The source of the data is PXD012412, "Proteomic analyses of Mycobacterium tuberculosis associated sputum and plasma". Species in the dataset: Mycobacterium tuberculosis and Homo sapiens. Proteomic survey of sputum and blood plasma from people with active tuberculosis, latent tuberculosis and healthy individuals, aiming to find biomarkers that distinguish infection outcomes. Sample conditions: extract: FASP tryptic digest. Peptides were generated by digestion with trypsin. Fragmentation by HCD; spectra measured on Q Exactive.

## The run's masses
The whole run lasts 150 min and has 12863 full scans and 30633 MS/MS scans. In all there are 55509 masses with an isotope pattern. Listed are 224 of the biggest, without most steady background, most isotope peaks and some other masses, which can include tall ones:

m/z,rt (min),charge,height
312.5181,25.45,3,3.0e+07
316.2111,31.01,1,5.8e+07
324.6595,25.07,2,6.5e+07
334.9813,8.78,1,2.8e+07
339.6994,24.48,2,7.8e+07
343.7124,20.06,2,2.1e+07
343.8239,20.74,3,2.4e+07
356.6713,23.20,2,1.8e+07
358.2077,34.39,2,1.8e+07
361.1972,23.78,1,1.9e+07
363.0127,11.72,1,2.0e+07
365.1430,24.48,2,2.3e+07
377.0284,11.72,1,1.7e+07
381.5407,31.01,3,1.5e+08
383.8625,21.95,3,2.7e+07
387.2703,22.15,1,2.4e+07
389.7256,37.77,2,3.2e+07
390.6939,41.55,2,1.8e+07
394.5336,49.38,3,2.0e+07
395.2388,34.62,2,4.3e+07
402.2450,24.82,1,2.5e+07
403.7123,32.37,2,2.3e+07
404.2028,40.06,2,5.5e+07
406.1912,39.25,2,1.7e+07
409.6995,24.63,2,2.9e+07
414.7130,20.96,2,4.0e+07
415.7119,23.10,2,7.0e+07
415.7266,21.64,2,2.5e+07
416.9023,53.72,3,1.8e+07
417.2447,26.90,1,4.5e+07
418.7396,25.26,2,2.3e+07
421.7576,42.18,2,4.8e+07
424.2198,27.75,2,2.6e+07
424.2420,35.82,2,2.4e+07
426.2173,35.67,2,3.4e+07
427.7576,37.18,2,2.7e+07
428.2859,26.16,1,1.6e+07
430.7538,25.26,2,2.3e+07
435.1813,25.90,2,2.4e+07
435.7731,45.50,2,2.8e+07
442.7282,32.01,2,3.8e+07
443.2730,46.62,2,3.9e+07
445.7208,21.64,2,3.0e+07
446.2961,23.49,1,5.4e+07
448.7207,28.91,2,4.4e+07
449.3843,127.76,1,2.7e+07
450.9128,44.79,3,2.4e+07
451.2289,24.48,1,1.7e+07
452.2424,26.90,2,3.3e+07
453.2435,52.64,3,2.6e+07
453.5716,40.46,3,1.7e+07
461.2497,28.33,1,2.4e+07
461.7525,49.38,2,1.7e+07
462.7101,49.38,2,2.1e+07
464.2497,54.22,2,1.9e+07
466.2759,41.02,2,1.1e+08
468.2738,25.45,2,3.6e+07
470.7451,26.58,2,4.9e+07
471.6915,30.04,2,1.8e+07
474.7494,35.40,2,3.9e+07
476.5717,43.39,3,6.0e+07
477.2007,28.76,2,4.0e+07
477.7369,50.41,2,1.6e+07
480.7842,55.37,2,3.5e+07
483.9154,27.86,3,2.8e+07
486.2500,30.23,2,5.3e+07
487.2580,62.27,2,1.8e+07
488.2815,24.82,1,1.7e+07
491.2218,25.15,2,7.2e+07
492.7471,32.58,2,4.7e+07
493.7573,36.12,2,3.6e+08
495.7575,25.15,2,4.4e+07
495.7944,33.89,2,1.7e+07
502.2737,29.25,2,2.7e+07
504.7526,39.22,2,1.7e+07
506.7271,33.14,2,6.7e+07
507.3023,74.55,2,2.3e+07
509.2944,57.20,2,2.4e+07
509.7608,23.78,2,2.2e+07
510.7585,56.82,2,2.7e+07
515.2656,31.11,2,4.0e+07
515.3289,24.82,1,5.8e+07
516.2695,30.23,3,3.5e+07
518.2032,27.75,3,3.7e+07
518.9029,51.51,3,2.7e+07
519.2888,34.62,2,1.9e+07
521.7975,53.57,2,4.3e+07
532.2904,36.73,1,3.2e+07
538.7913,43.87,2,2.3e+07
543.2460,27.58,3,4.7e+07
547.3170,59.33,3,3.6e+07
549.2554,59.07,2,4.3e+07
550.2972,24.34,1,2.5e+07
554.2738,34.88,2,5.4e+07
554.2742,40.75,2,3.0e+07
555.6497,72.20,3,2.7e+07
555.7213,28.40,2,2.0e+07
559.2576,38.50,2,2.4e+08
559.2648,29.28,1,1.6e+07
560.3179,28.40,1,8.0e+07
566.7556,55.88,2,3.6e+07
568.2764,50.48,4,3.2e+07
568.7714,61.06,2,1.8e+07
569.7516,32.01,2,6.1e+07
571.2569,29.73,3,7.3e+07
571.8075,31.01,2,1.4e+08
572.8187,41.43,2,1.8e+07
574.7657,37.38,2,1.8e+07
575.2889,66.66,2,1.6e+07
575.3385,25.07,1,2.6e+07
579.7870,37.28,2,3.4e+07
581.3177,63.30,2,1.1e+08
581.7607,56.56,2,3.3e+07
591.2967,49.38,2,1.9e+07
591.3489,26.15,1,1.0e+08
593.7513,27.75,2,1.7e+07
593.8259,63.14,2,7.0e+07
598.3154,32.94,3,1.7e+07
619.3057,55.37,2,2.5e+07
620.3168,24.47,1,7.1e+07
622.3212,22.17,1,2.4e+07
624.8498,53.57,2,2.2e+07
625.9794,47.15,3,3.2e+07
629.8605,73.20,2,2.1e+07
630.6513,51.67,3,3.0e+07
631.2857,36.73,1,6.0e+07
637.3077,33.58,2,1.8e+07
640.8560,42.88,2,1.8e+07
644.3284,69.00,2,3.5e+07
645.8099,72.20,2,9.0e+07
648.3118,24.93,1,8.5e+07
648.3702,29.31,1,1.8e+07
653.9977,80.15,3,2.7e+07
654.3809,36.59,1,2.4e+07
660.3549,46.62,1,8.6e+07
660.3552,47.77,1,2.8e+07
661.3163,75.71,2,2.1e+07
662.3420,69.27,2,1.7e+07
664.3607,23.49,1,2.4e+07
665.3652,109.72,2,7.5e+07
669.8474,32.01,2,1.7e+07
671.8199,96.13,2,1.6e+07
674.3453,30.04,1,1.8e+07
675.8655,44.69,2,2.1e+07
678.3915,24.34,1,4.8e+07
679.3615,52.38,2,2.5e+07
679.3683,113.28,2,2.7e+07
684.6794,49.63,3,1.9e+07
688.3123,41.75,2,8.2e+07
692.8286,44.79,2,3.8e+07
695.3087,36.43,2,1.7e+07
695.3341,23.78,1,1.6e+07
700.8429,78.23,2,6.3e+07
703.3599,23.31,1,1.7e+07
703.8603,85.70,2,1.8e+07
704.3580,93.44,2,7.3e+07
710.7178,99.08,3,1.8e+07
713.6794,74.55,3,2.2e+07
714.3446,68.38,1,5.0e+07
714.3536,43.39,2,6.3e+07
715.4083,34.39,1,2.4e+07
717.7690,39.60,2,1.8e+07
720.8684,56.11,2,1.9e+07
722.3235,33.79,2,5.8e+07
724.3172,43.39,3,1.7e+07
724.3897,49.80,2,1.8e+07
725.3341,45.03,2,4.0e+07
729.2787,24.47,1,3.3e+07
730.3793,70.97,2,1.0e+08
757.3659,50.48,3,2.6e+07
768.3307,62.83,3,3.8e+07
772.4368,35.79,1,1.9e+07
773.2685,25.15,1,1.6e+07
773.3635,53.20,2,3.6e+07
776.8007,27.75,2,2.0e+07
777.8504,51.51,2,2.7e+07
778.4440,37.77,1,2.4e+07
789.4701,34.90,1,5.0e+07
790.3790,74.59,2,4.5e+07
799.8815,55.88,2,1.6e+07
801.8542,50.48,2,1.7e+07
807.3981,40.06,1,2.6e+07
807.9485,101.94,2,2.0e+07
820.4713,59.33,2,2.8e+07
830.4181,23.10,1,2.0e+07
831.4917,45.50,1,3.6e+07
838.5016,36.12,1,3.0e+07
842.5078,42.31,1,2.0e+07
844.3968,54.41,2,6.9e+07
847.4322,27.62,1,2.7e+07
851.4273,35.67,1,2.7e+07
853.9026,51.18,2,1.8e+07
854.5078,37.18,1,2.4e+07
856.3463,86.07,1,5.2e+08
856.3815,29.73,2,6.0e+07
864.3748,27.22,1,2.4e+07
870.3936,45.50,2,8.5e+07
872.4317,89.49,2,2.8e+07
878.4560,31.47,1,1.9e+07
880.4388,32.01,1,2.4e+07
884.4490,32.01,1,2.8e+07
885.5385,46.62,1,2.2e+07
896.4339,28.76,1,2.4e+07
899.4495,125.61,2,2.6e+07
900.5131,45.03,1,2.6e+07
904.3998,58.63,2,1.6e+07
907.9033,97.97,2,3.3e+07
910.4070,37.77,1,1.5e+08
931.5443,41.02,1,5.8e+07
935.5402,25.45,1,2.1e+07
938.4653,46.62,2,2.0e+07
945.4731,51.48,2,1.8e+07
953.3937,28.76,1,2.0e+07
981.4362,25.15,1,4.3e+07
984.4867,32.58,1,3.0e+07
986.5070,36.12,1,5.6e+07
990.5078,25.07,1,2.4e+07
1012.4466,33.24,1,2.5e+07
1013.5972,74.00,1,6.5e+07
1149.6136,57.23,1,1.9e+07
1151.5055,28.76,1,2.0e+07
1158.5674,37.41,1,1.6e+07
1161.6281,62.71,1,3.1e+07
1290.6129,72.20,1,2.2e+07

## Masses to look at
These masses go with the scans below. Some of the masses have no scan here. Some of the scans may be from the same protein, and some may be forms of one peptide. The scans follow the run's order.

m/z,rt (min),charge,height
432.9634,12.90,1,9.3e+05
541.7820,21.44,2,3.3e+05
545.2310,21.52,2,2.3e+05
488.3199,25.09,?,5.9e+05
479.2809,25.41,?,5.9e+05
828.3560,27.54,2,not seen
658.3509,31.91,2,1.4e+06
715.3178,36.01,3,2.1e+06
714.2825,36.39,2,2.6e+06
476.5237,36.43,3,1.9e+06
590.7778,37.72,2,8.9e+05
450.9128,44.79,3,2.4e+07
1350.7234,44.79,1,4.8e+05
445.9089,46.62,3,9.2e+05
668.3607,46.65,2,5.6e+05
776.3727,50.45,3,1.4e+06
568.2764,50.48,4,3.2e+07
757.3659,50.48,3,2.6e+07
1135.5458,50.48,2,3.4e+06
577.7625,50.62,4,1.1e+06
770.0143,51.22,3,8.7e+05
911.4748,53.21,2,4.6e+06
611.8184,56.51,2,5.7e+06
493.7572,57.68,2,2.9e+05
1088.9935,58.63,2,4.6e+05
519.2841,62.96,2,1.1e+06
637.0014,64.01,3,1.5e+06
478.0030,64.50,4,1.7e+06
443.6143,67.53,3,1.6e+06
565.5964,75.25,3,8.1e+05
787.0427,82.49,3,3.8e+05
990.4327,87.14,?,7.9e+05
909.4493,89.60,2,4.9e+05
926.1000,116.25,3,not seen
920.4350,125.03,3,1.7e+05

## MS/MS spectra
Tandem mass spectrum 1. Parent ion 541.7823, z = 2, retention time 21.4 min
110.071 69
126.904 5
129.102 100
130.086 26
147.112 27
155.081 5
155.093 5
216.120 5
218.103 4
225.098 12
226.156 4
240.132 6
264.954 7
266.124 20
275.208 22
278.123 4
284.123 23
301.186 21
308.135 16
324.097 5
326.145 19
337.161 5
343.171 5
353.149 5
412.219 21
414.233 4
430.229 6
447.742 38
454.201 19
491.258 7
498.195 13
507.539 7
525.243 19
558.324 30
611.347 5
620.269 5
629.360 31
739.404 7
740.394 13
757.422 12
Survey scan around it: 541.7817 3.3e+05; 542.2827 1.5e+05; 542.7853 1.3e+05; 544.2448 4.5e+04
Possible identities:
1) TSHQAPGEKK (confidence 99%)
Peak identities:
m/z 147.112: y(1)
m/z 275.208: y(2)
m/z 558.324: y(5)
m/z 629.360: y(6)
m/z 757.422: y(7)
m/z 447.742: y(8)++
m/z 491.258: y(9)++
m/z 326.145: b(3)
m/z 454.201: b(4)
m/z 525.243: b(5)
m/z 129.102: y(1)-H2O
m/z 130.086: y(1)-NH3
m/z 611.347: y(6)-H2O
m/z 739.404: y(7)-H2O
m/z 740.394: y(7)-NH3
m/z 308.135: b(3)-H2O
m/z 155.081: internal PG
m/z 225.098: internal SH
m/z 266.124: internal HQ
m/z 284.123: internal PGE
m/z 337.161: internal HQA
m/z 412.219: internal PGEK
m/z 110.071: imm. H

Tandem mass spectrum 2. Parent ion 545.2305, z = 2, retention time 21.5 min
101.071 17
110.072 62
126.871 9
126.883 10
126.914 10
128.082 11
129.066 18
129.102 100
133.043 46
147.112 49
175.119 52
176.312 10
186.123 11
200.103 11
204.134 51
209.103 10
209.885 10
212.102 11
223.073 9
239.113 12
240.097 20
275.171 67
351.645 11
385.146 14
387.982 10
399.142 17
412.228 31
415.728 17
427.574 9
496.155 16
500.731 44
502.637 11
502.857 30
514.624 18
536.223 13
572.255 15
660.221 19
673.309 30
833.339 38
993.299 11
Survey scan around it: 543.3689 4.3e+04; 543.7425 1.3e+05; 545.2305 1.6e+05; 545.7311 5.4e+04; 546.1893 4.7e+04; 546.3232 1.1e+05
Possible identities:
1) QQC(+57.02)TC(+57.02)HAGK (confidence 99%)
Peak identities:
m/z 147.112: y(1)
m/z 204.134: y(2)
m/z 275.171: y(3)
m/z 412.228: y(4)
m/z 572.255: y(5)
m/z 673.309: y(6)
m/z 833.339: y(7)
m/z 129.102: y(1)-H2O
m/z 186.123: y(2)-H2O
m/z 239.113: b(2)-H2O
m/z 240.097: b(2)-NH3
m/z 399.142: b(3)-H2O
m/z 660.221: b(5)-H2O
m/z 101.071: a(1)
m/z 536.223: parent-H2O++
m/z 129.066: internal AG
m/z 209.103: internal HA
m/z 110.072: imm. H
m/z 133.043: imm. C(cam)

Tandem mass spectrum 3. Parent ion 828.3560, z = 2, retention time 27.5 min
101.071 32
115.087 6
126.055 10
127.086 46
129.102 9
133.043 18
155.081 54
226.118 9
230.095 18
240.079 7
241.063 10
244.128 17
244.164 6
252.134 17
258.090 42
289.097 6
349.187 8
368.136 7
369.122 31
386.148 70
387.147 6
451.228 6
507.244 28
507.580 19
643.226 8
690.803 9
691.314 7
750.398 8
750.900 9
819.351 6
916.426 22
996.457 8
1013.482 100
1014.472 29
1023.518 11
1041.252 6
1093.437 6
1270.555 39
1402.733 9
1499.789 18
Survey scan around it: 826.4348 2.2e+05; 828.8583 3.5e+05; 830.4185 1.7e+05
Possible identities:
1) C(+57.02)PQPC(+57.02)PPQQC(+57.02)QQK (confidence 99%)
Peak identities:
m/z 691.314: y(5)
m/z 916.426: y(7)
m/z 1013.482: y(8)
m/z 507.244: y(8)++
m/z 1270.555: y(10)
m/z 258.090: b(2)
m/z 386.148: b(3)
m/z 643.226: b(5)
m/z 1093.437: b(9)
m/z 129.102: y(1)-H2O
m/z 996.457: y(8)-NH3
m/z 240.079: b(2)-H2O
m/z 368.136: b(3)-H2O
m/z 369.122: b(3)-NH3
m/z 133.043: a(1)
m/z 230.095: a(2)
m/z 819.351: parent-H2O++
m/z 226.118: internal PQ
m/z 289.097: internal QC(+57.02)
m/z 451.228: internal PPQQ
m/z 101.071: imm. Q

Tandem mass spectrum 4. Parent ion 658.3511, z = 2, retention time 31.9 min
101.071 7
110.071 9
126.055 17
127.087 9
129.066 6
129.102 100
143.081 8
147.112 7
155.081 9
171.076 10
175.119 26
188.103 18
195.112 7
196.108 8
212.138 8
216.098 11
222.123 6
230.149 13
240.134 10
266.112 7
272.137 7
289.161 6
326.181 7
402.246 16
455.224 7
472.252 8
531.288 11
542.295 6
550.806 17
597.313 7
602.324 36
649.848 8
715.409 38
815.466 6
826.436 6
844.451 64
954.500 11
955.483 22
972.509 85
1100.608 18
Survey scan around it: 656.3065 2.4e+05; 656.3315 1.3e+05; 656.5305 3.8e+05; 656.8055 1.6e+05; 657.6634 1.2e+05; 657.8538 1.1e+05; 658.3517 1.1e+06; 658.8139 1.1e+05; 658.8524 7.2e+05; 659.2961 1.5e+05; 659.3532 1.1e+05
Possible identities:
1) NTKQEIAEINR (confidence 99%)
Peak identities:
m/z 175.119: y(1)
m/z 289.161: y(2)
m/z 402.246: y(3)
m/z 531.288: y(4)
m/z 602.324: y(5)
m/z 715.409: y(6)
m/z 844.451: y(7)
m/z 972.509: y(8)
m/z 1100.608: y(9)
m/z 550.806: y(9)++
m/z 216.098: b(2)
m/z 472.252: b(4)
m/z 272.137: y(2)-NH3
m/z 826.436: y(7)-H2O
m/z 954.500: y(8)-H2O
m/z 955.483: y(8)-NH3
m/z 542.295: y(9)-NH3++
m/z 326.181: b(3)-H2O
m/z 455.224: b(4)-NH3
m/z 188.103: a(2)
m/z 212.138: internal TK-H2O
m/z 230.149: internal TK
m/z 101.071: imm. Q

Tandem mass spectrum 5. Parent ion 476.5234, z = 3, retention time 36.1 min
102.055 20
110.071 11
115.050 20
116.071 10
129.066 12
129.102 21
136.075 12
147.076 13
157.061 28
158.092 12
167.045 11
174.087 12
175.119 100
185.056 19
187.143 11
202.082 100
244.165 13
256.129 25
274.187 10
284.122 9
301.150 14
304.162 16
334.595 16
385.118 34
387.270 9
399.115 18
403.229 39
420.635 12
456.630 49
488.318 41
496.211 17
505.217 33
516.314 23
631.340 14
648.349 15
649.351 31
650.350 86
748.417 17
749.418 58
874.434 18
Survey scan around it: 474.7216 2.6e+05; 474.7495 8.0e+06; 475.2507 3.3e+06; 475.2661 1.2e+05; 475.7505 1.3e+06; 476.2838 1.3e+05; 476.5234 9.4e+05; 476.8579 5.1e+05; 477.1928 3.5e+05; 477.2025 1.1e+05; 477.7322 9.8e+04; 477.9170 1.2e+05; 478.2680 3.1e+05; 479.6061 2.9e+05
Possible identities:
1) SSEDPNEDIVER with a calcium ion in place of two protons (+37.947 Da) (unlocalised) (confidence 90%)
Peak identities:
m/z 175.119: y(1)
m/z 304.162: y(2)
m/z 403.229: y(3)
m/z 516.314: y(4)
m/z 631.340: y(5)
m/z 158.092: y(1)-NH3
m/z 157.061: b(2)-H2O
m/z 147.076: a(2)
m/z 102.055: imm. E

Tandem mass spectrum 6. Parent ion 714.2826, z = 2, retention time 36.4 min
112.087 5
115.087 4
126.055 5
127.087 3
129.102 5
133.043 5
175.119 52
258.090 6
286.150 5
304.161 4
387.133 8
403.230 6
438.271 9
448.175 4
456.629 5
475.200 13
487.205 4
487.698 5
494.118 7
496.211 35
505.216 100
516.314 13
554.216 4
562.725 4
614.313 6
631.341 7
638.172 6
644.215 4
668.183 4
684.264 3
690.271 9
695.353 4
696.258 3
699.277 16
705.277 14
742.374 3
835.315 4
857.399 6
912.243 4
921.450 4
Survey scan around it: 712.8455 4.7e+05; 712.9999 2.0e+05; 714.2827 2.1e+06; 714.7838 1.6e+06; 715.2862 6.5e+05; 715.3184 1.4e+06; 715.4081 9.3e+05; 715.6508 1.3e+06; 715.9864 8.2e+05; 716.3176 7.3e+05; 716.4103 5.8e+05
The same neutral mass and time as scan 5, whose y(2), y(3), y(4) and y(5) recur. So this is probably the same peptide, though this scan can't settle it alone.
Possible identities: unknown

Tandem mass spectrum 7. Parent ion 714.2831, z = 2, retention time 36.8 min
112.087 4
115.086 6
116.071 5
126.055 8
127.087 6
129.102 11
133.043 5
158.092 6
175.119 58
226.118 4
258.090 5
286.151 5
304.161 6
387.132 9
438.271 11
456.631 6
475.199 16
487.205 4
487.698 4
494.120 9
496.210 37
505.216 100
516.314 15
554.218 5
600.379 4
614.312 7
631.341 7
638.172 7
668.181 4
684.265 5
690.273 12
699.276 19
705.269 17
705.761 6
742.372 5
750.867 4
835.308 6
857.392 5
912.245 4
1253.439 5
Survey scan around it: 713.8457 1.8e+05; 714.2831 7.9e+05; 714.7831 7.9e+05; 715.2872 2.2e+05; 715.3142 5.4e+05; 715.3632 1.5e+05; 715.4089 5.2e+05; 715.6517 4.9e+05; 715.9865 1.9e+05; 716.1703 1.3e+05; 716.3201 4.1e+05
Possible identities:
1) SSEDPNEDIVER and a calcium ion in place of two protons (+37.947 Da), position not fixed by the fragments (confidence 40%)
2) anything else (confidence 60%)
Peak identities:
m/z 175.119: y(1)
m/z 304.161: y(2)
m/z 516.314: y(4)
m/z 631.341: y(5)
m/z 668.181: b(6)
m/z 912.245: b(8)
m/z 1253.439: b(11)
m/z 158.092: y(1)-NH3
m/z 286.151: y(2)-H2O
m/z 614.312: y(5)-NH3
m/z 742.372: y(6)-H2O
m/z 857.392: y(7)-NH3
m/z 494.120: internal E(+37.95)DPN
m/z 112.087: imm. R-NH3

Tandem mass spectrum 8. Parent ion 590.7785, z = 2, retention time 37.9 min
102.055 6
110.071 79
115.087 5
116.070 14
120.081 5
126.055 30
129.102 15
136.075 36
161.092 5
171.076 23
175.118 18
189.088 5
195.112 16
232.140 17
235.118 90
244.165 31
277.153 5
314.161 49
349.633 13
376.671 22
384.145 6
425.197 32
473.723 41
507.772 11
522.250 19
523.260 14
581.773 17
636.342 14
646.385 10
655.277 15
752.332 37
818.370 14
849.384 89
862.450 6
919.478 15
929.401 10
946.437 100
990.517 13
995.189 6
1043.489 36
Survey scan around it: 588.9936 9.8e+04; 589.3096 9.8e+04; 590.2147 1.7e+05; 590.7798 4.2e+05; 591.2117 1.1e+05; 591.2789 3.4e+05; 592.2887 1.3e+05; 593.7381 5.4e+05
Possible identities: unassigned

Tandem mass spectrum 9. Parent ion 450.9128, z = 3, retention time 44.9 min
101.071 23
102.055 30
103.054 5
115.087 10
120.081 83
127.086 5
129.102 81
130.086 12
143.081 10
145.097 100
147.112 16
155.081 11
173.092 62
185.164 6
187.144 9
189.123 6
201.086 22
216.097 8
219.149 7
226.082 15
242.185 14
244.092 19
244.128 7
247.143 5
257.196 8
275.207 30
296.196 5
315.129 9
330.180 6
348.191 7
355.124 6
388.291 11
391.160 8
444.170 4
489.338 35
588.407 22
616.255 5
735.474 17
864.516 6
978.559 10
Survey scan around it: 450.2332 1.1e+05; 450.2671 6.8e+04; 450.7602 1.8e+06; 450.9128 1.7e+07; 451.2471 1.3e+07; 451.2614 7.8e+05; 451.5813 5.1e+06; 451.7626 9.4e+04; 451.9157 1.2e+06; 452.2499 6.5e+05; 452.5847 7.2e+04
Possible identities:
1) TAAENEFVTLKK (confidence 99%)
Peak identities:
m/z 147.112: y(1)
m/z 275.207: y(2)
m/z 388.291: y(3)
m/z 489.338: y(4)
m/z 588.407: y(5)
m/z 735.474: y(6)
m/z 864.516: y(7)
m/z 978.559: y(8)
m/z 173.092: b(2)
m/z 244.128: b(3)
m/z 616.255: b(6)
m/z 129.102: y(1)-H2O
m/z 130.086: y(1)-NH3
m/z 257.196: y(2)-H2O
m/z 155.081: b(2)-H2O
m/z 145.097: a(2)
m/z 115.087: internal AA-CO
m/z 143.081: internal AA
m/z 201.086: internal AE
m/z 216.097: internal EN-CO
m/z 219.149: internal FV-CO
m/z 226.082: internal EN-H2O
m/z 242.185: internal LK
m/z 244.092: internal EN
m/z 247.143: internal FV
m/z 315.129: internal AEN
m/z 330.180: internal FVT-H2O
m/z 348.191: internal FVT
m/z 391.160: internal NEF
m/z 444.170: internal AENE
m/z 102.055: imm. E
m/z 120.081: imm. F

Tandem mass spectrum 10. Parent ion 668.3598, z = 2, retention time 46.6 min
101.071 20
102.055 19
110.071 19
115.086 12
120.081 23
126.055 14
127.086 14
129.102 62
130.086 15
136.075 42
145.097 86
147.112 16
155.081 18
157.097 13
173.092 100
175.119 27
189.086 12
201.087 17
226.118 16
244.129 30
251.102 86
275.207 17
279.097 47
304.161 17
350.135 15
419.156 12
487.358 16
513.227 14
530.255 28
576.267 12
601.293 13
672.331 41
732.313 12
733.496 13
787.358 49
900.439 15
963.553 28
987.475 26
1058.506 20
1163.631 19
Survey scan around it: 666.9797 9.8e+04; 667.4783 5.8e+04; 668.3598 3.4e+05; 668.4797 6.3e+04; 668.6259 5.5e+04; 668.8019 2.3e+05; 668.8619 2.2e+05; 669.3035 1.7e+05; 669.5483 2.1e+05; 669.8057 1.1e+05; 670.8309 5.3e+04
Possible identities:
1) TAAEN(+0.98)DFVVLKK (confidence 95%)
Peak identities:
m/z 147.112: y(1)
m/z 275.207: y(2)
m/z 487.358: y(4)
m/z 733.496: y(6)
m/z 963.553: y(8)
m/z 1163.631: y(10)
m/z 173.092: b(2)
m/z 244.129: b(3)
m/z 129.102: y(1)-H2O
m/z 130.086: y(1)-NH3
m/z 155.081: b(2)-H2O
m/z 226.118: b(3)-H2O
m/z 145.097: a(2)
m/z 102.055: imm. E
m/z 120.081: imm. F

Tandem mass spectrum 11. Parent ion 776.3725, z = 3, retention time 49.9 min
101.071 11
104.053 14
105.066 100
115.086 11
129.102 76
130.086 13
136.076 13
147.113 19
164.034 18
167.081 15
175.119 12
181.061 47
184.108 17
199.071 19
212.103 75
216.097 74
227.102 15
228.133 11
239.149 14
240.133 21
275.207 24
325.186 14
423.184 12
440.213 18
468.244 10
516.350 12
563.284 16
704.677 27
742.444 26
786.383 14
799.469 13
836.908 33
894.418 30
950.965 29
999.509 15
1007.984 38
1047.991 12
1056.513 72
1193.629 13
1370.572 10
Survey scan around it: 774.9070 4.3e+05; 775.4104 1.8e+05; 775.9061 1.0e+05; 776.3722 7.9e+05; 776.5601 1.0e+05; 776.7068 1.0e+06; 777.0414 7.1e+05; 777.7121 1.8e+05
Possible identities:
1) SQPNLDTC(+57.02)AFH(+57.02)EQPELQKK (confidence 55%)
2) SQPNLDTC(+57.02)AFHE(+57.02)QPELQKK (confidence 10%)
3) SQPNLDTC(+57.02)AFHEQPE(+57.02)LQKK (confidence 5%)
4) anything else (confidence 30%)
Peak identities under the best match:
m/z 147.113: y(1)
m/z 275.207: y(2)
m/z 516.350: y(4)
m/z 742.444: y(6)
m/z 1193.629: y(9)
m/z 786.383: y(12)++
m/z 836.908: y(13)++
m/z 894.418: y(14)++
m/z 950.965: y(15)++
m/z 1007.984: y(16)++
m/z 1056.513: y(17)++
m/z 704.677: y(17)+++
m/z 216.097: b(2)
m/z 129.102: y(1)-H2O
m/z 130.086: y(1)-NH3
m/z 1047.991: y(17)-NH3++
m/z 199.071: b(2)-NH3
m/z 184.108: internal PN-CO
m/z 212.103: internal PN
m/z 227.102: internal PE
m/z 228.133: internal NL
m/z 325.186: internal PNL
m/z 440.213: internal PNLD
m/z 468.244: internal QPEL
m/z 101.071: imm. Q

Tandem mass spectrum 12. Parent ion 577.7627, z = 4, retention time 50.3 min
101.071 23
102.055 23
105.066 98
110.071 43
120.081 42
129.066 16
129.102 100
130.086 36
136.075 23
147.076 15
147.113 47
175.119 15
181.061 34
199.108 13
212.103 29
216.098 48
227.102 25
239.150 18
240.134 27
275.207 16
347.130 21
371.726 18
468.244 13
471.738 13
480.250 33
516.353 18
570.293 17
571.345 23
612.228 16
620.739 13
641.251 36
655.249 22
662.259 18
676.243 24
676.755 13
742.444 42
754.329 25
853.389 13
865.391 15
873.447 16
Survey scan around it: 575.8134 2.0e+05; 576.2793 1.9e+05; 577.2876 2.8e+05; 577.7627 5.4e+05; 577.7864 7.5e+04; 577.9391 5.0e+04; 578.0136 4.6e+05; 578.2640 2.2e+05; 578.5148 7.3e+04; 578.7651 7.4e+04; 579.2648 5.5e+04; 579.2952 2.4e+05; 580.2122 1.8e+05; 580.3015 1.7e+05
Possible identities:
1) SQPNLDTC(+57.02)AFHEQPELQKK with a calcium ion in place of two protons (+37.947 Da); the site is not settled (confidence 40%)
2) anything else (confidence 60%)
Peak identities:
m/z 147.113: y(1)
m/z 275.207: y(2)
m/z 516.353: y(4)
m/z 742.444: y(6)
m/z 371.726: y(6)++
m/z 216.098: b(2)
m/z 655.249: b(11)++
m/z 129.102: y(1)-H2O
m/z 130.086: y(1)-NH3
m/z 468.244: internal QPEL
m/z 101.071: imm. Q
m/z 102.055: imm. E
m/z 110.071: imm. H
m/z 120.081: imm. F

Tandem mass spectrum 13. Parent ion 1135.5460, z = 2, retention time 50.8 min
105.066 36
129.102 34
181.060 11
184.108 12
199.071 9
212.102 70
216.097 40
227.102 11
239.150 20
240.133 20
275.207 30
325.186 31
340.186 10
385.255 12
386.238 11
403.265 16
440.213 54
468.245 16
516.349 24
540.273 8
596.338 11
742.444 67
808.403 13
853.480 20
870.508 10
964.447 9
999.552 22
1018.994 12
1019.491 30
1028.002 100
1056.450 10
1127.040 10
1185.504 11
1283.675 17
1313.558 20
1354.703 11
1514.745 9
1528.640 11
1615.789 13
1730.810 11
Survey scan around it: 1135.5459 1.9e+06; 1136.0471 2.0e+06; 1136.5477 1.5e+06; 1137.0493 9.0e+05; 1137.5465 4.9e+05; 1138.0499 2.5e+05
Possible identities:
1) SQPNLDTC(+57.02)AFHEQPELQKK (confidence 99%)
Peak identities:
m/z 275.207: y(2)
m/z 403.265: y(3)
m/z 516.349: y(4)
m/z 742.444: y(6)
m/z 870.508: y(7)
m/z 999.552: y(8)
m/z 1283.675: y(10)
m/z 1354.703: y(11)
m/z 1514.745: y(12)
m/z 1615.789: y(13)
m/z 808.403: y(13)++
m/z 1730.810: y(14)
m/z 1028.002: y(17)++
m/z 216.097: b(2)
m/z 540.273: b(5)
m/z 1528.640: b(13)
m/z 129.102: y(1)-H2O
m/z 385.255: y(3)-H2O
m/z 386.238: y(3)-NH3
m/z 853.480: y(7)-NH3
m/z 1018.994: y(17)-H2O++
m/z 1019.491: y(17)-NH3++
m/z 199.071: b(2)-NH3
m/z 1127.040: parent-NH3++
m/z 184.108: internal PN-CO
m/z 212.102: internal PN
m/z 227.102: internal PE
m/z 325.186: internal PNL
m/z 340.186: internal PEL
m/z 440.213: internal PNLD
m/z 468.245: internal QPEL
m/z 596.338: internal PELQK

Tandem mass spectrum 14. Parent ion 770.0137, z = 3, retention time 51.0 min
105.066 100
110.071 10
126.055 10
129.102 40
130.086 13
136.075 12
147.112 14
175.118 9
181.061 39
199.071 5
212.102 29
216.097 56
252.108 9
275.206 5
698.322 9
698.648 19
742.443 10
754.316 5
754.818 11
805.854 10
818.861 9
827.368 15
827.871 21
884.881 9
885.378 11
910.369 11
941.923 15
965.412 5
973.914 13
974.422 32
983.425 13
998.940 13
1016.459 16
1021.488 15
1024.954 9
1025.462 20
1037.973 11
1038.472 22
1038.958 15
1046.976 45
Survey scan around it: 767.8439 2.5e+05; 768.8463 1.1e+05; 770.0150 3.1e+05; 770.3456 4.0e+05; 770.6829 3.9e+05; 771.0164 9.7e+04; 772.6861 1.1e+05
Possible identities:
1) SQPNLDTC(+57.02)AFHEQPELQKK with a calcium ion in place of two protons (+37.947 Da); the site is not settled (confidence 40%)
2) anything else (confidence 60%)
Peak identities:
m/z 147.112: y(1)
m/z 275.206: y(2)
m/z 742.443: y(6)
m/z 827.368: y(13)++
m/z 884.881: y(14)++
m/z 1046.976: y(17)++
m/z 216.097: b(2)
m/z 129.102: y(1)-H2O
m/z 130.086: y(1)-NH3
m/z 818.861: y(13)-NH3++
m/z 1037.973: y(17)-H2O++
m/z 199.071: b(2)-NH3
m/z 110.071: imm. H
m/z 827.871: y(13)++ isotope
m/z 885.378: y(14)++ isotope
m/z 1038.472: y(17)-H2O++ isotope

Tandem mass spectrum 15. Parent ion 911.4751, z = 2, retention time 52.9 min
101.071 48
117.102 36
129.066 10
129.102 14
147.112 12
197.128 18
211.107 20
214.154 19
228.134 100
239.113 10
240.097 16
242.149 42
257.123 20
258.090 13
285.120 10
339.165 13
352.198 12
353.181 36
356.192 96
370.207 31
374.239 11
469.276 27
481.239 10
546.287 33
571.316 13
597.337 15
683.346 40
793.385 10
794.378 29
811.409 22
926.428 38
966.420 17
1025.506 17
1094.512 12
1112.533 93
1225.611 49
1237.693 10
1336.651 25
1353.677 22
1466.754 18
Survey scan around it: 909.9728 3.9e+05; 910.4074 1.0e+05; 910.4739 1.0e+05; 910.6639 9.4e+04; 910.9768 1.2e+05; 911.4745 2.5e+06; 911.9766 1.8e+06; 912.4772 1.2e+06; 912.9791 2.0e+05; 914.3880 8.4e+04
Possible identities:
1) VQQLQISVDQHGDNLK (confidence 99%)
Peak identities:
m/z 147.112: y(1)
m/z 374.239: y(3)
m/z 546.287: y(5)
m/z 683.346: y(6)
m/z 811.409: y(7)
m/z 926.428: y(8)
m/z 1025.506: y(9)
m/z 1112.533: y(10)
m/z 1225.611: y(11)
m/z 1353.677: y(12)
m/z 1466.754: y(13)
m/z 228.134: b(2)
m/z 356.192: b(3)
m/z 469.276: b(4)
m/z 597.337: b(5)
m/z 129.102: y(1)-H2O
m/z 793.385: y(7)-H2O
m/z 794.378: y(7)-NH3
m/z 1094.512: y(10)-H2O
m/z 1336.651: y(12)-NH3
m/z 211.107: b(2)-NH3
m/z 339.165: b(3)-NH3
m/z 214.154: internal QL-CO
m/z 242.149: internal QL
m/z 257.123: internal QQ
m/z 370.207: internal QQL
m/z 101.071: imm. Q

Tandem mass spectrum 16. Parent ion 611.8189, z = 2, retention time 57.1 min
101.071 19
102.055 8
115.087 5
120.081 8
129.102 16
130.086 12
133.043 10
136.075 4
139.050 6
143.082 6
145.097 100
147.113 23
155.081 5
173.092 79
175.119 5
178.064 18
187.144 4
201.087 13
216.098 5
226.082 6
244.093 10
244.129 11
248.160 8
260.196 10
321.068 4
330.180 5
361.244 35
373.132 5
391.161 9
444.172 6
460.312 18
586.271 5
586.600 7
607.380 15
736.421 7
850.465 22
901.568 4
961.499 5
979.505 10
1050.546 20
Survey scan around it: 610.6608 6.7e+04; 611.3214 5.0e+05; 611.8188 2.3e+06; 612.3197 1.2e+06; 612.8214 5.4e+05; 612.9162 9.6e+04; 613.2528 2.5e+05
Compared with scan 9, this peptide measures about 128.09 Da lighter. Recurring here: scan 9's b(2), b(3) and y(1). Shifted by that mass: that scan's y(3) to 260.196 (y(2) here), y(4) to 361.244 (y(3) here), y(5) to 460.312 (y(4) here), y(6) to 607.380 (y(5) here), y(7) to 736.421 (y(6) here).
Possible identities:
1) TAAENEFVTLK (confidence 99%)
Peak identities:
m/z 147.113: y(1)
m/z 260.196: y(2)
m/z 361.244: y(3)
m/z 460.312: y(4)
m/z 607.380: y(5)
m/z 736.421: y(6)
m/z 850.465: y(7)
m/z 979.505: y(8)
m/z 1050.546: y(9)
m/z 173.092: b(2)
m/z 244.129: b(3)
m/z 129.102: y(1)-H2O
m/z 130.086: y(1)-NH3
m/z 961.499: y(8)-H2O
m/z 155.081: b(2)-H2O
m/z 145.097: a(2)
m/z 115.087: internal AA-CO
m/z 143.082: internal AA
m/z 201.087: internal AE
m/z 216.098: internal EN-CO
m/z 226.082: internal EN-H2O
m/z 244.093: internal EN
m/z 373.132: internal ENE
m/z 391.161: internal NEF
m/z 444.172: internal AENE
m/z 102.055: imm. E
m/z 120.081: imm. F

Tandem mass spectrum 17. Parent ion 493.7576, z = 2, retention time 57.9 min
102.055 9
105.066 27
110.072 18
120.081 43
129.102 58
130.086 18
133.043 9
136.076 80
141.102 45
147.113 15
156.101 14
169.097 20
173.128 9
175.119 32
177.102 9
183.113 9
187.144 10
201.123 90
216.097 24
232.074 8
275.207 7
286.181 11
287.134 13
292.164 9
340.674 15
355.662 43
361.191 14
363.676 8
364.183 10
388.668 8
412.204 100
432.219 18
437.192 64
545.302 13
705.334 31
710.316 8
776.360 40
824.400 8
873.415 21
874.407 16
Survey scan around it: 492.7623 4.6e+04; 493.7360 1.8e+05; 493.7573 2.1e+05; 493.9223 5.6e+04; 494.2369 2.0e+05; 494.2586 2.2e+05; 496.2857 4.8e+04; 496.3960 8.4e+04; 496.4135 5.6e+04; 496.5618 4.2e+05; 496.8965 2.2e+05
Possible identities:
1) IPAC(+57.02)IAGER (confidence 99%)
Peak identities:
m/z 175.119: y(1)
m/z 432.219: y(4)
m/z 545.302: y(5)
m/z 705.334: y(6)
m/z 776.360: y(7)
m/z 873.415: y(8)
m/z 287.134: y(2)-NH3
m/z 102.055: imm. E
m/z 133.043: imm. C(cam)

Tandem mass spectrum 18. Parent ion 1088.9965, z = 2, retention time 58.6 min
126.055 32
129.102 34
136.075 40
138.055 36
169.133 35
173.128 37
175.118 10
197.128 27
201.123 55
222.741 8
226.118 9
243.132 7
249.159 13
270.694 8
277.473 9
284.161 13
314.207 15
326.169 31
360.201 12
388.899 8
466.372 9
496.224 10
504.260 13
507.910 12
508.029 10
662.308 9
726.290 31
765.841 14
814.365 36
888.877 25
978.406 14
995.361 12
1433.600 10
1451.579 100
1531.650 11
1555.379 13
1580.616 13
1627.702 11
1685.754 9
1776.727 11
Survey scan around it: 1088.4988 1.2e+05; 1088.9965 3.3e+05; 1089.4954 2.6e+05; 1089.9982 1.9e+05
Possible identities:
1) TVLSPVEPSC(+57.02)EGMQC(+57.02)AAGQR (confidence 90%)
Peak identities:
m/z 175.118: y(1)
m/z 360.201: y(3)
m/z 662.308: y(6)
m/z 978.406: y(9)
m/z 1451.579: y(13)
m/z 726.290: y(13)++
m/z 1580.616: y(14)
m/z 1776.727: y(16)
m/z 888.877: y(16)++
m/z 201.123: b(2)
m/z 314.207: b(3)
m/z 173.128: a(2)
m/z 169.133: internal PV-CO
m/z 197.128: internal PV
m/z 284.161: internal SPV
m/z 326.169: internal PVE

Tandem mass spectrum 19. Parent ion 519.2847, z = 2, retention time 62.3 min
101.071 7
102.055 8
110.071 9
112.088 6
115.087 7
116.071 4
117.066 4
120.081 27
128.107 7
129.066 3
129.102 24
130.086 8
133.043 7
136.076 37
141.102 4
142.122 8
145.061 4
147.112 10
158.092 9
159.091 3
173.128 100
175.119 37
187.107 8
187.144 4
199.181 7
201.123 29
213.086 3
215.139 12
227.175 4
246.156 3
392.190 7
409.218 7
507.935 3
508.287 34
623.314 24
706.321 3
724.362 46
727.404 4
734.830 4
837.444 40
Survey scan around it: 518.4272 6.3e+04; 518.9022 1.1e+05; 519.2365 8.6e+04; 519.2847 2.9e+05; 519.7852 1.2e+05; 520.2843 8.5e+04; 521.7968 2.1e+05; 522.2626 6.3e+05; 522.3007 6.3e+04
Possible identities:
1) TVLSDFISR (confidence 40%)
2) anything else (confidence 60%)
Peak identities:
m/z 175.119: y(1)
m/z 724.362: y(6)
m/z 837.444: y(7)
m/z 201.123: b(2)
m/z 158.092: y(1)-NH3
m/z 173.128: a(2)
m/z 112.088: imm. R-NH3
m/z 120.081: imm. F

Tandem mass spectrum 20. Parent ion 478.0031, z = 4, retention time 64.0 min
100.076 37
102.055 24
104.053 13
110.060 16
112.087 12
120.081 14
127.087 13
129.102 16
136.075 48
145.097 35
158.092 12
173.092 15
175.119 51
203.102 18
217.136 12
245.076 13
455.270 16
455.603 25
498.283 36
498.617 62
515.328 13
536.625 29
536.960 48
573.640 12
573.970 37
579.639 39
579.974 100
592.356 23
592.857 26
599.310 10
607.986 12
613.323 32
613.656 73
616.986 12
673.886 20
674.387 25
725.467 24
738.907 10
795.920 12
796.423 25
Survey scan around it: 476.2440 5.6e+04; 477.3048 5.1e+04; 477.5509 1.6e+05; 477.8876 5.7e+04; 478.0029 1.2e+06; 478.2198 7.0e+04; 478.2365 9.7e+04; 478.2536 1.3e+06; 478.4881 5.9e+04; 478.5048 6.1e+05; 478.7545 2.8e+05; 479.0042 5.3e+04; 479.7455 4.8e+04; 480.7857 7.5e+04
Possible identities:
1) ATEDEYYRRPLQVLR (confidence 99%)
Peak identities:
m/z 175.119: y(1)
m/z 515.328: y(4)
m/z 725.467: y(6)
m/z 455.270: y(10)+++
m/z 498.283: y(11)+++
m/z 536.625: y(12)+++
m/z 579.639: y(13)+++
m/z 613.323: y(14)+++
m/z 173.092: b(2)
m/z 158.092: y(1)-NH3
m/z 592.356: y(9)-NH3++
m/z 673.886: y(10)-NH3++
m/z 795.920: y(12)-NH3++
m/z 145.097: a(2)
m/z 102.055: imm. E
m/z 112.087: imm. R-NH3
m/z 136.075: imm. Y
m/z 455.603: y(10)+++ isotope
m/z 498.617: y(11)+++ isotope
m/z 536.960: y(12)+++ isotope
m/z 592.857: y(9)-NH3++ isotope
m/z 674.387: y(10)-NH3++ isotope

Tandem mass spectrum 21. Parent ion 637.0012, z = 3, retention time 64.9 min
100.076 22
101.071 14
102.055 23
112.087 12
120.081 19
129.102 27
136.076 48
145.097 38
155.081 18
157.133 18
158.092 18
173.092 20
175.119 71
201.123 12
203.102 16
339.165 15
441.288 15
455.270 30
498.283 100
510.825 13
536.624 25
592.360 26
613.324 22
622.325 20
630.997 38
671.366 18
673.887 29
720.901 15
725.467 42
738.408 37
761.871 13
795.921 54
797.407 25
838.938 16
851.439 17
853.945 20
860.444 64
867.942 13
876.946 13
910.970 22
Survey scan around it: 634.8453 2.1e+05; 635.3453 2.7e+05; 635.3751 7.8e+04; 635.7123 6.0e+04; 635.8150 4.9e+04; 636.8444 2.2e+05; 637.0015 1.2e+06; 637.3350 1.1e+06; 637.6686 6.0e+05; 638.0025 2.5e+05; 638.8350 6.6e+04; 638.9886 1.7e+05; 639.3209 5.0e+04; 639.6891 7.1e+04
The same neutral mass as scan 20, at another charge. Shared peaks include that scan's b(2), y(1), y(6), y(12)+++ and y(14)+++.
Possible identities:
1) ATEDEYYRRPLQVLR (confidence 90%)
Peak identities:
m/z 175.119: y(1)
m/z 725.467: y(6)
m/z 441.288: y(7)++
m/z 536.624: y(12)+++
m/z 613.324: y(14)+++
m/z 173.092: b(2)
m/z 761.871: b(12)++
m/z 867.942: b(14)++
m/z 158.092: y(1)-NH3
m/z 510.825: y(8)-NH3++
m/z 592.360: y(9)-NH3++
m/z 673.887: y(10)-NH3++
m/z 738.408: y(11)-NH3++
m/z 795.921: y(12)-NH3++
m/z 860.444: y(13)-NH3++
m/z 910.970: y(14)-NH3++
m/z 155.081: b(2)-H2O
m/z 145.097: a(2)
m/z 630.997: parent-H2O+++
m/z 101.071: imm. Q
m/z 102.055: imm. E
m/z 112.087: imm. R-NH3
m/z 136.076: imm. Y

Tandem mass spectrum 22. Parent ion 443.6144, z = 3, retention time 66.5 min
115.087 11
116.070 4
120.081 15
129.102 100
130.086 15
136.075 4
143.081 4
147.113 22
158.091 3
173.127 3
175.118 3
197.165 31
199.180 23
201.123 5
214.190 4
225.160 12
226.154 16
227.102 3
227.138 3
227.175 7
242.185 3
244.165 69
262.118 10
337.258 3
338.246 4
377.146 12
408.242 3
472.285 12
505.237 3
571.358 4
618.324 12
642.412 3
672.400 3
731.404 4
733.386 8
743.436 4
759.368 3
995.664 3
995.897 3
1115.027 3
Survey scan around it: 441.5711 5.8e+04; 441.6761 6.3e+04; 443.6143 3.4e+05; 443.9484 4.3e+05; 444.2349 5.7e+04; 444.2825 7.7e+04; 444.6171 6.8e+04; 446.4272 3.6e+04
Possible identities:
1) KIIIKNFDIPK (confidence 99%)
Peak identities:
m/z 147.113: y(1)
m/z 244.165: y(2)
m/z 733.386: y(6)
m/z 242.185: b(2)
m/z 129.102: y(1)-H2O
m/z 130.086: y(1)-NH3
m/z 226.154: y(2)-H2O
m/z 227.138: y(2)-NH3
m/z 225.160: b(2)-NH3
m/z 337.258: b(3)-H2O
m/z 338.246: b(3)-NH3
m/z 214.190: a(2)
m/z 377.146: internal NFD
m/z 505.237: internal KNFD
m/z 120.081: imm. F

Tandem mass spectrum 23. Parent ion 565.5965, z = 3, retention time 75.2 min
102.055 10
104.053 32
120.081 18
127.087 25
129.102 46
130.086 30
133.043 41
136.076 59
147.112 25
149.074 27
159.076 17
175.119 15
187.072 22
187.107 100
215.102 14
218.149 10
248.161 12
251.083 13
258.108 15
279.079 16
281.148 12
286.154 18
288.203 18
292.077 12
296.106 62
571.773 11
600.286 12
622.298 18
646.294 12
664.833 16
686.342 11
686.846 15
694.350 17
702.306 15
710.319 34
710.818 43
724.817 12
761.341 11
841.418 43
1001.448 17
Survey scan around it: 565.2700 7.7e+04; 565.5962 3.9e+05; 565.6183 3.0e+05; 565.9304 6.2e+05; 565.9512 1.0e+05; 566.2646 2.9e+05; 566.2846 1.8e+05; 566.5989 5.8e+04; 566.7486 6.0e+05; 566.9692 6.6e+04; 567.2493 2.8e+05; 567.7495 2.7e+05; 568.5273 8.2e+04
Possible identities:
1) C(+57.02)YTAVVPLVYGGETK with a calcium ion in place of two protons (+37.947 Da); the site is not settled (confidence 35%)
2) anything else (confidence 65%)
Peak identities:
m/z 147.112: y(1)
m/z 248.161: y(2)
m/z 1001.448: y(9)
m/z 686.342: y(13)++
m/z 129.102: y(1)-H2O
m/z 130.086: y(1)-NH3
m/z 133.043: a(1)
m/z 296.106: a(2)
m/z 136.076: imm. Y
m/z 686.846: y(13)++ isotope

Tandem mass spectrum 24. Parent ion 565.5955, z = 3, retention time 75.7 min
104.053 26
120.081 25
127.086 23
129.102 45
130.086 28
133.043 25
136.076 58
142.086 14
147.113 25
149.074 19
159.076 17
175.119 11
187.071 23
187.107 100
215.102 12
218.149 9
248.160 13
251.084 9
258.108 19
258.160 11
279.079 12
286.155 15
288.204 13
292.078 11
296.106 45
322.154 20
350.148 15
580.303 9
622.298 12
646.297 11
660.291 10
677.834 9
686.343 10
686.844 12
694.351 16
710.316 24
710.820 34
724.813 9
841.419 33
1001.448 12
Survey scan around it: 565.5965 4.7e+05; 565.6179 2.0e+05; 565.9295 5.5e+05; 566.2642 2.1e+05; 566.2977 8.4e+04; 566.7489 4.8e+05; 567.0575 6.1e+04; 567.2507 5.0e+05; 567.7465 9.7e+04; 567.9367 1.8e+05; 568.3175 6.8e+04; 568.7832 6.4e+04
Possible identities:
1) C(+57.02)YTAVVPLVYGGETK and a calcium ion in place of two protons (+37.947 Da), position not fixed by the fragments (confidence 40%)
2) anything else (confidence 60%)
Peak identities:
m/z 147.113: y(1)
m/z 248.160: y(2)
m/z 1001.448: y(9)
m/z 686.343: y(13)++
m/z 129.102: y(1)-H2O
m/z 130.086: y(1)-NH3
m/z 677.834: y(13)-NH3++
m/z 133.043: a(1)
m/z 296.106: a(2)
m/z 136.076: imm. Y
m/z 686.844: y(13)++ isotope

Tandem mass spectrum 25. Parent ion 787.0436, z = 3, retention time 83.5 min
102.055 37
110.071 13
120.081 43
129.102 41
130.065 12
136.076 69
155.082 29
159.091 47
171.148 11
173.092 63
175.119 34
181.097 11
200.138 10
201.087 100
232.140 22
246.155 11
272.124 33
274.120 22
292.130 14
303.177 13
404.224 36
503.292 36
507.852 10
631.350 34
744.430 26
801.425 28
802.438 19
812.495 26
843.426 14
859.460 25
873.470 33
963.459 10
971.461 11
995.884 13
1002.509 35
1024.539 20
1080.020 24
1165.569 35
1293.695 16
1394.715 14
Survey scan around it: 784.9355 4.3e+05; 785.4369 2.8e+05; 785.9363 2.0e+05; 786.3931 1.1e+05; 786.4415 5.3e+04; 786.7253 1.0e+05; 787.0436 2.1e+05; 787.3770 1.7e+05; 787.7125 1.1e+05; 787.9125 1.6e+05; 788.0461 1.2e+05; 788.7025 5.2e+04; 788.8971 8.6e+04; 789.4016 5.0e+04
Possible identities:
1) AEAESWYQTKYEELQVTAGR (confidence 99%)
Peak identities:
m/z 175.119: y(1)
m/z 232.140: y(2)
m/z 303.177: y(3)
m/z 404.224: y(4)
m/z 503.292: y(5)
m/z 631.350: y(6)
m/z 744.430: y(7)
m/z 873.470: y(8)
m/z 1002.509: y(9)
m/z 1165.569: y(10)
m/z 1394.715: y(12)
m/z 843.426: y(14)++
m/z 1080.020: y(18)++
m/z 201.087: b(2)
m/z 272.124: b(3)
m/z 971.461: y(16)-NH3++
m/z 173.092: a(2)
m/z 274.120: internal SW
m/z 292.130: internal YQ
m/z 102.055: imm. E
m/z 136.076: imm. Y
m/z 159.091: imm. W

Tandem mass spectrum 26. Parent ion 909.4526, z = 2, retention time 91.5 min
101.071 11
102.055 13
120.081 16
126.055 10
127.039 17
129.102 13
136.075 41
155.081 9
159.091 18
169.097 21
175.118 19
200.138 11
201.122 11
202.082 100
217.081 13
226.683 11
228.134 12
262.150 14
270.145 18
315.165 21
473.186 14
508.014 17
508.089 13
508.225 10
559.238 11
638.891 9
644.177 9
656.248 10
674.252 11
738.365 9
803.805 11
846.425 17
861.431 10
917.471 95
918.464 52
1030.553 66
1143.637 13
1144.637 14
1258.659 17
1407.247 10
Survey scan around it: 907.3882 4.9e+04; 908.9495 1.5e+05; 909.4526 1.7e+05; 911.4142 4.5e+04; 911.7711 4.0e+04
Possible identities:
1) NSISDDRLETQSLPSR (confidence 70%)
2) anything else (confidence 30%)
Peak identities:
m/z 175.118: y(1)
m/z 262.150: y(2)
m/z 917.471: y(8)
m/z 1030.553: y(9)
m/z 202.082: b(2)
m/z 315.165: b(3)
m/z 101.071: imm. Q
m/z 102.055: imm. E

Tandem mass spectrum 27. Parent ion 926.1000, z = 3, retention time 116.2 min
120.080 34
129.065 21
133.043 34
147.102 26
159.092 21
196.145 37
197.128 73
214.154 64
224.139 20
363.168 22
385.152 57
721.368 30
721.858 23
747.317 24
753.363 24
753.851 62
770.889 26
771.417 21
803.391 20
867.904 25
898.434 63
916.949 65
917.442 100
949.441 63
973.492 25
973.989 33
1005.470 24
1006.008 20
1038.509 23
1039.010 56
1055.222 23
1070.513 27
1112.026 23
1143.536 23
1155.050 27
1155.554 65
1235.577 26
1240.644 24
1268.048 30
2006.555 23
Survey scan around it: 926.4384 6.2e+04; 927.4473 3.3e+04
Possible identities:
1) QLC(+57.02)SFEIYEVPWEDRM(+15.99)SLVN(+0.98)SR with an M+1 precursor (confidence 60%)
2) anything else (confidence 40%)
Peak identities:
m/z 753.851: y(12)++
m/z 803.391: y(13)++
m/z 867.904: y(14)++
m/z 949.441: y(15)++
m/z 1070.513: y(17)++
m/z 721.858: y(12)-CH4SO++
m/z 917.442: y(15)-CH4SO++
m/z 1038.509: y(17)-CH4SO++
m/z 224.139: b(2)-H2O
m/z 385.152: b(3)-NH3
m/z 747.317: b(6)-H2O
m/z 214.154: a(2)
m/z 120.080: imm. F
m/z 133.043: imm. C(cam)
m/z 159.092: imm. W
m/z 1039.010: y(17)-CH4SO++ isotope

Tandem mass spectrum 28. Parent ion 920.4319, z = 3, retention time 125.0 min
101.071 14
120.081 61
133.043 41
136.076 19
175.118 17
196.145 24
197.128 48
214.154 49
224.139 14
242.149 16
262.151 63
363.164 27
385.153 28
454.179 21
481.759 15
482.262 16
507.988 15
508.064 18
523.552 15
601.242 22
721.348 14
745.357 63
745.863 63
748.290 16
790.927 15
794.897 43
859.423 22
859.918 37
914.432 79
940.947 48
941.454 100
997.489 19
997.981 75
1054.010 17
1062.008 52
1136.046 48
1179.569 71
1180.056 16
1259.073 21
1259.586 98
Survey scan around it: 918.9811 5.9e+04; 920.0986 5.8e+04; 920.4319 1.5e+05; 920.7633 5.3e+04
Possible identities:
1) QLC(+57.02)SFEIYEVPWEDRMSLVN(+0.98)SR (confidence 85%)
2) anything else (confidence 15%)
Peak identities:
m/z 175.118: y(1)
m/z 262.151: y(2)
m/z 482.262: y(8)++
m/z 745.863: y(12)++
m/z 859.918: y(14)++
m/z 941.454: y(15)++
m/z 997.981: y(16)++
m/z 1136.046: y(18)++
m/z 1179.569: y(19)++
m/z 1259.586: y(20)++
m/z 242.149: b(2)
m/z 1054.010: y(17)-NH3++
m/z 224.139: b(2)-H2O
m/z 385.153: b(3)-NH3
m/z 748.290: b(6)-NH3
m/z 101.071: a(1)
m/z 214.154: a(2)
m/z 914.432: parent-H2O+++
m/z 197.128: internal VP
m/z 120.081: imm. F
m/z 133.043: imm. C(cam)
m/z 136.076: imm. Y

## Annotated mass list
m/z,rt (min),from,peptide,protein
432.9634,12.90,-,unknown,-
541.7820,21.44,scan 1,TSHQAPGEKK,AZGP1
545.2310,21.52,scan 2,QQC(+57.02)TC(+57.02)HAGK,FCGBP
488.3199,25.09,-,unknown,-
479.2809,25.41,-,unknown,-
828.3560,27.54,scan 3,C(+57.02)PQPC(+57.02)PPQQC(+57.02)QQK,SPRR2A (or a close relative)
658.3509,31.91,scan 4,NTKQEIAEINR,"KRT6A (or a close relative), a contaminant"
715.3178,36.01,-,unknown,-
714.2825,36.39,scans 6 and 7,"SSEDPNEDIVER and a calcium ion in place of two protons (+37.947 Da), position not fixed by the fragments (only a guess)","JCHAIN, if the peptide is right"
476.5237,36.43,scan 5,SSEDPNEDIVER + a calcium ion in place of two protons (+37.947 Da) (site open),JCHAIN
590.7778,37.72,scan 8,unknown,-
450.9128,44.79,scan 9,TAAENEFVTLKK,"KRT6A (or a close relative), a contaminant"
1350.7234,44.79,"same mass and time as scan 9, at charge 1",TAAENEFVTLKK,"KRT6A (or a close relative), a contaminant"
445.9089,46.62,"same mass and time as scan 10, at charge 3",TAAEN(+0.98)DFVVLKK,"KRT4 (or a close relative), a contaminant"
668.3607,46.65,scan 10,TAAEN(+0.98)DFVVLKK,"KRT4 (or a close relative), a contaminant"
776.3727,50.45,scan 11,SQPNLDTC(+57.02)AFH(+57.02)EQPELQKK (uncertain),"CST4 (or a close relative), if the peptide is right"
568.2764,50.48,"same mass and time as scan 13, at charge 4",SQPNLDTC(+57.02)AFHEQPELQKK,CST4 (or a close relative)
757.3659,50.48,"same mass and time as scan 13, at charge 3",SQPNLDTC(+57.02)AFHEQPELQKK,CST4 (or a close relative)
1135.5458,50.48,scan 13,SQPNLDTC(+57.02)AFHEQPELQKK,CST4 (or a close relative)
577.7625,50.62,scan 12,"SQPNLDTC(+57.02)AFHEQPELQKK plus a calcium ion in place of two protons (+37.947 Da), site not determined (only a guess)","CST4 (or a close relative), if the peptide is right"
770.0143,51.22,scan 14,SQPNLDTC(+57.02)AFHEQPELQKK + a calcium ion in place of two protons (+37.947 Da) (site open) (only a guess),"CST4 (or a close relative), if the peptide is right"
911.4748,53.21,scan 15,VQQLQISVDQHGDNLK,"KRT4 (or a close relative), a contaminant"
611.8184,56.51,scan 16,TAAENEFVTLK,"KRT6A (or a close relative), a contaminant"
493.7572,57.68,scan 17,IPAC(+57.02)IAGER,DEFA1 (or a close relative)
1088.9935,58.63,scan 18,TVLSPVEPSC(+57.02)EGMQC(+57.02)AAGQR,FCGBP
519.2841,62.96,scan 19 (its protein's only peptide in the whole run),TVLSDFISR (only a guess),"FER1L6, if the peptide is right (rests on one peptide)"
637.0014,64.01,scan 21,ATEDEYYRRPLQVLR,CST4
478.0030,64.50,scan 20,ATEDEYYRRPLQVLR,CST4
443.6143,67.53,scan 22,KIIIKNFDIPK,PIP
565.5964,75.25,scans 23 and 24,C(+57.02)YTAVVPLVYGGETK with a calcium ion in place of two protons (+37.947 Da); the site is not settled (only a guess),"JCHAIN, if the peptide is right"
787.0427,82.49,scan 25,AEAESWYQTKYEELQVTAGR,"KRT6A (or a close relative), a contaminant"
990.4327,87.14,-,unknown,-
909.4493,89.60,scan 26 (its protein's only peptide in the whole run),NSISDDRLETQSLPSR (uncertain),"PTPN4, if the peptide is right (rests on one peptide)"
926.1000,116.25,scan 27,QLC(+57.02)SFEIYEVPWEDRM(+15.99)SLVN(+0.98)SR with an M+1 precursor (uncertain),"CST4, if the peptide is right"
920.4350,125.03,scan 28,QLC(+57.02)SFEIYEVPWEDRMSLVN(+0.98)SR,CST4

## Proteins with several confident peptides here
- Scans 2 and 18: 2 peptides of IgGFc-binding protein (FCGBP, Q9Y6R7). These scans cover residues 435-454 and 1607-1615 of its 5405 residues.
- Scans 4, 9, 16 and 25: 4 peptides of Keratin, type II cytoskeletal 6A (KRT6A, P02538), a common contaminant. These scans cover residues 261-272, 350-369 and 376-386 of its 564 residues. Each could also come from a close relative.
- Scans 10 and 15: 2 peptides of Keratin, type II cytoskeletal 4 (KRT4, P19013), a common contaminant. These scans cover residues 235-246 and 334-349 of its 520 residues.
- Scans 13, 20, 21 and 28: 3 peptides of Cystatin-S (CST4, P01036). These scans cover residues 58-72 and 97-137 of its 141 residues. 1 of the peptides could also come from a close relative. Scans 11, 12, 14 and 27 may belong here too.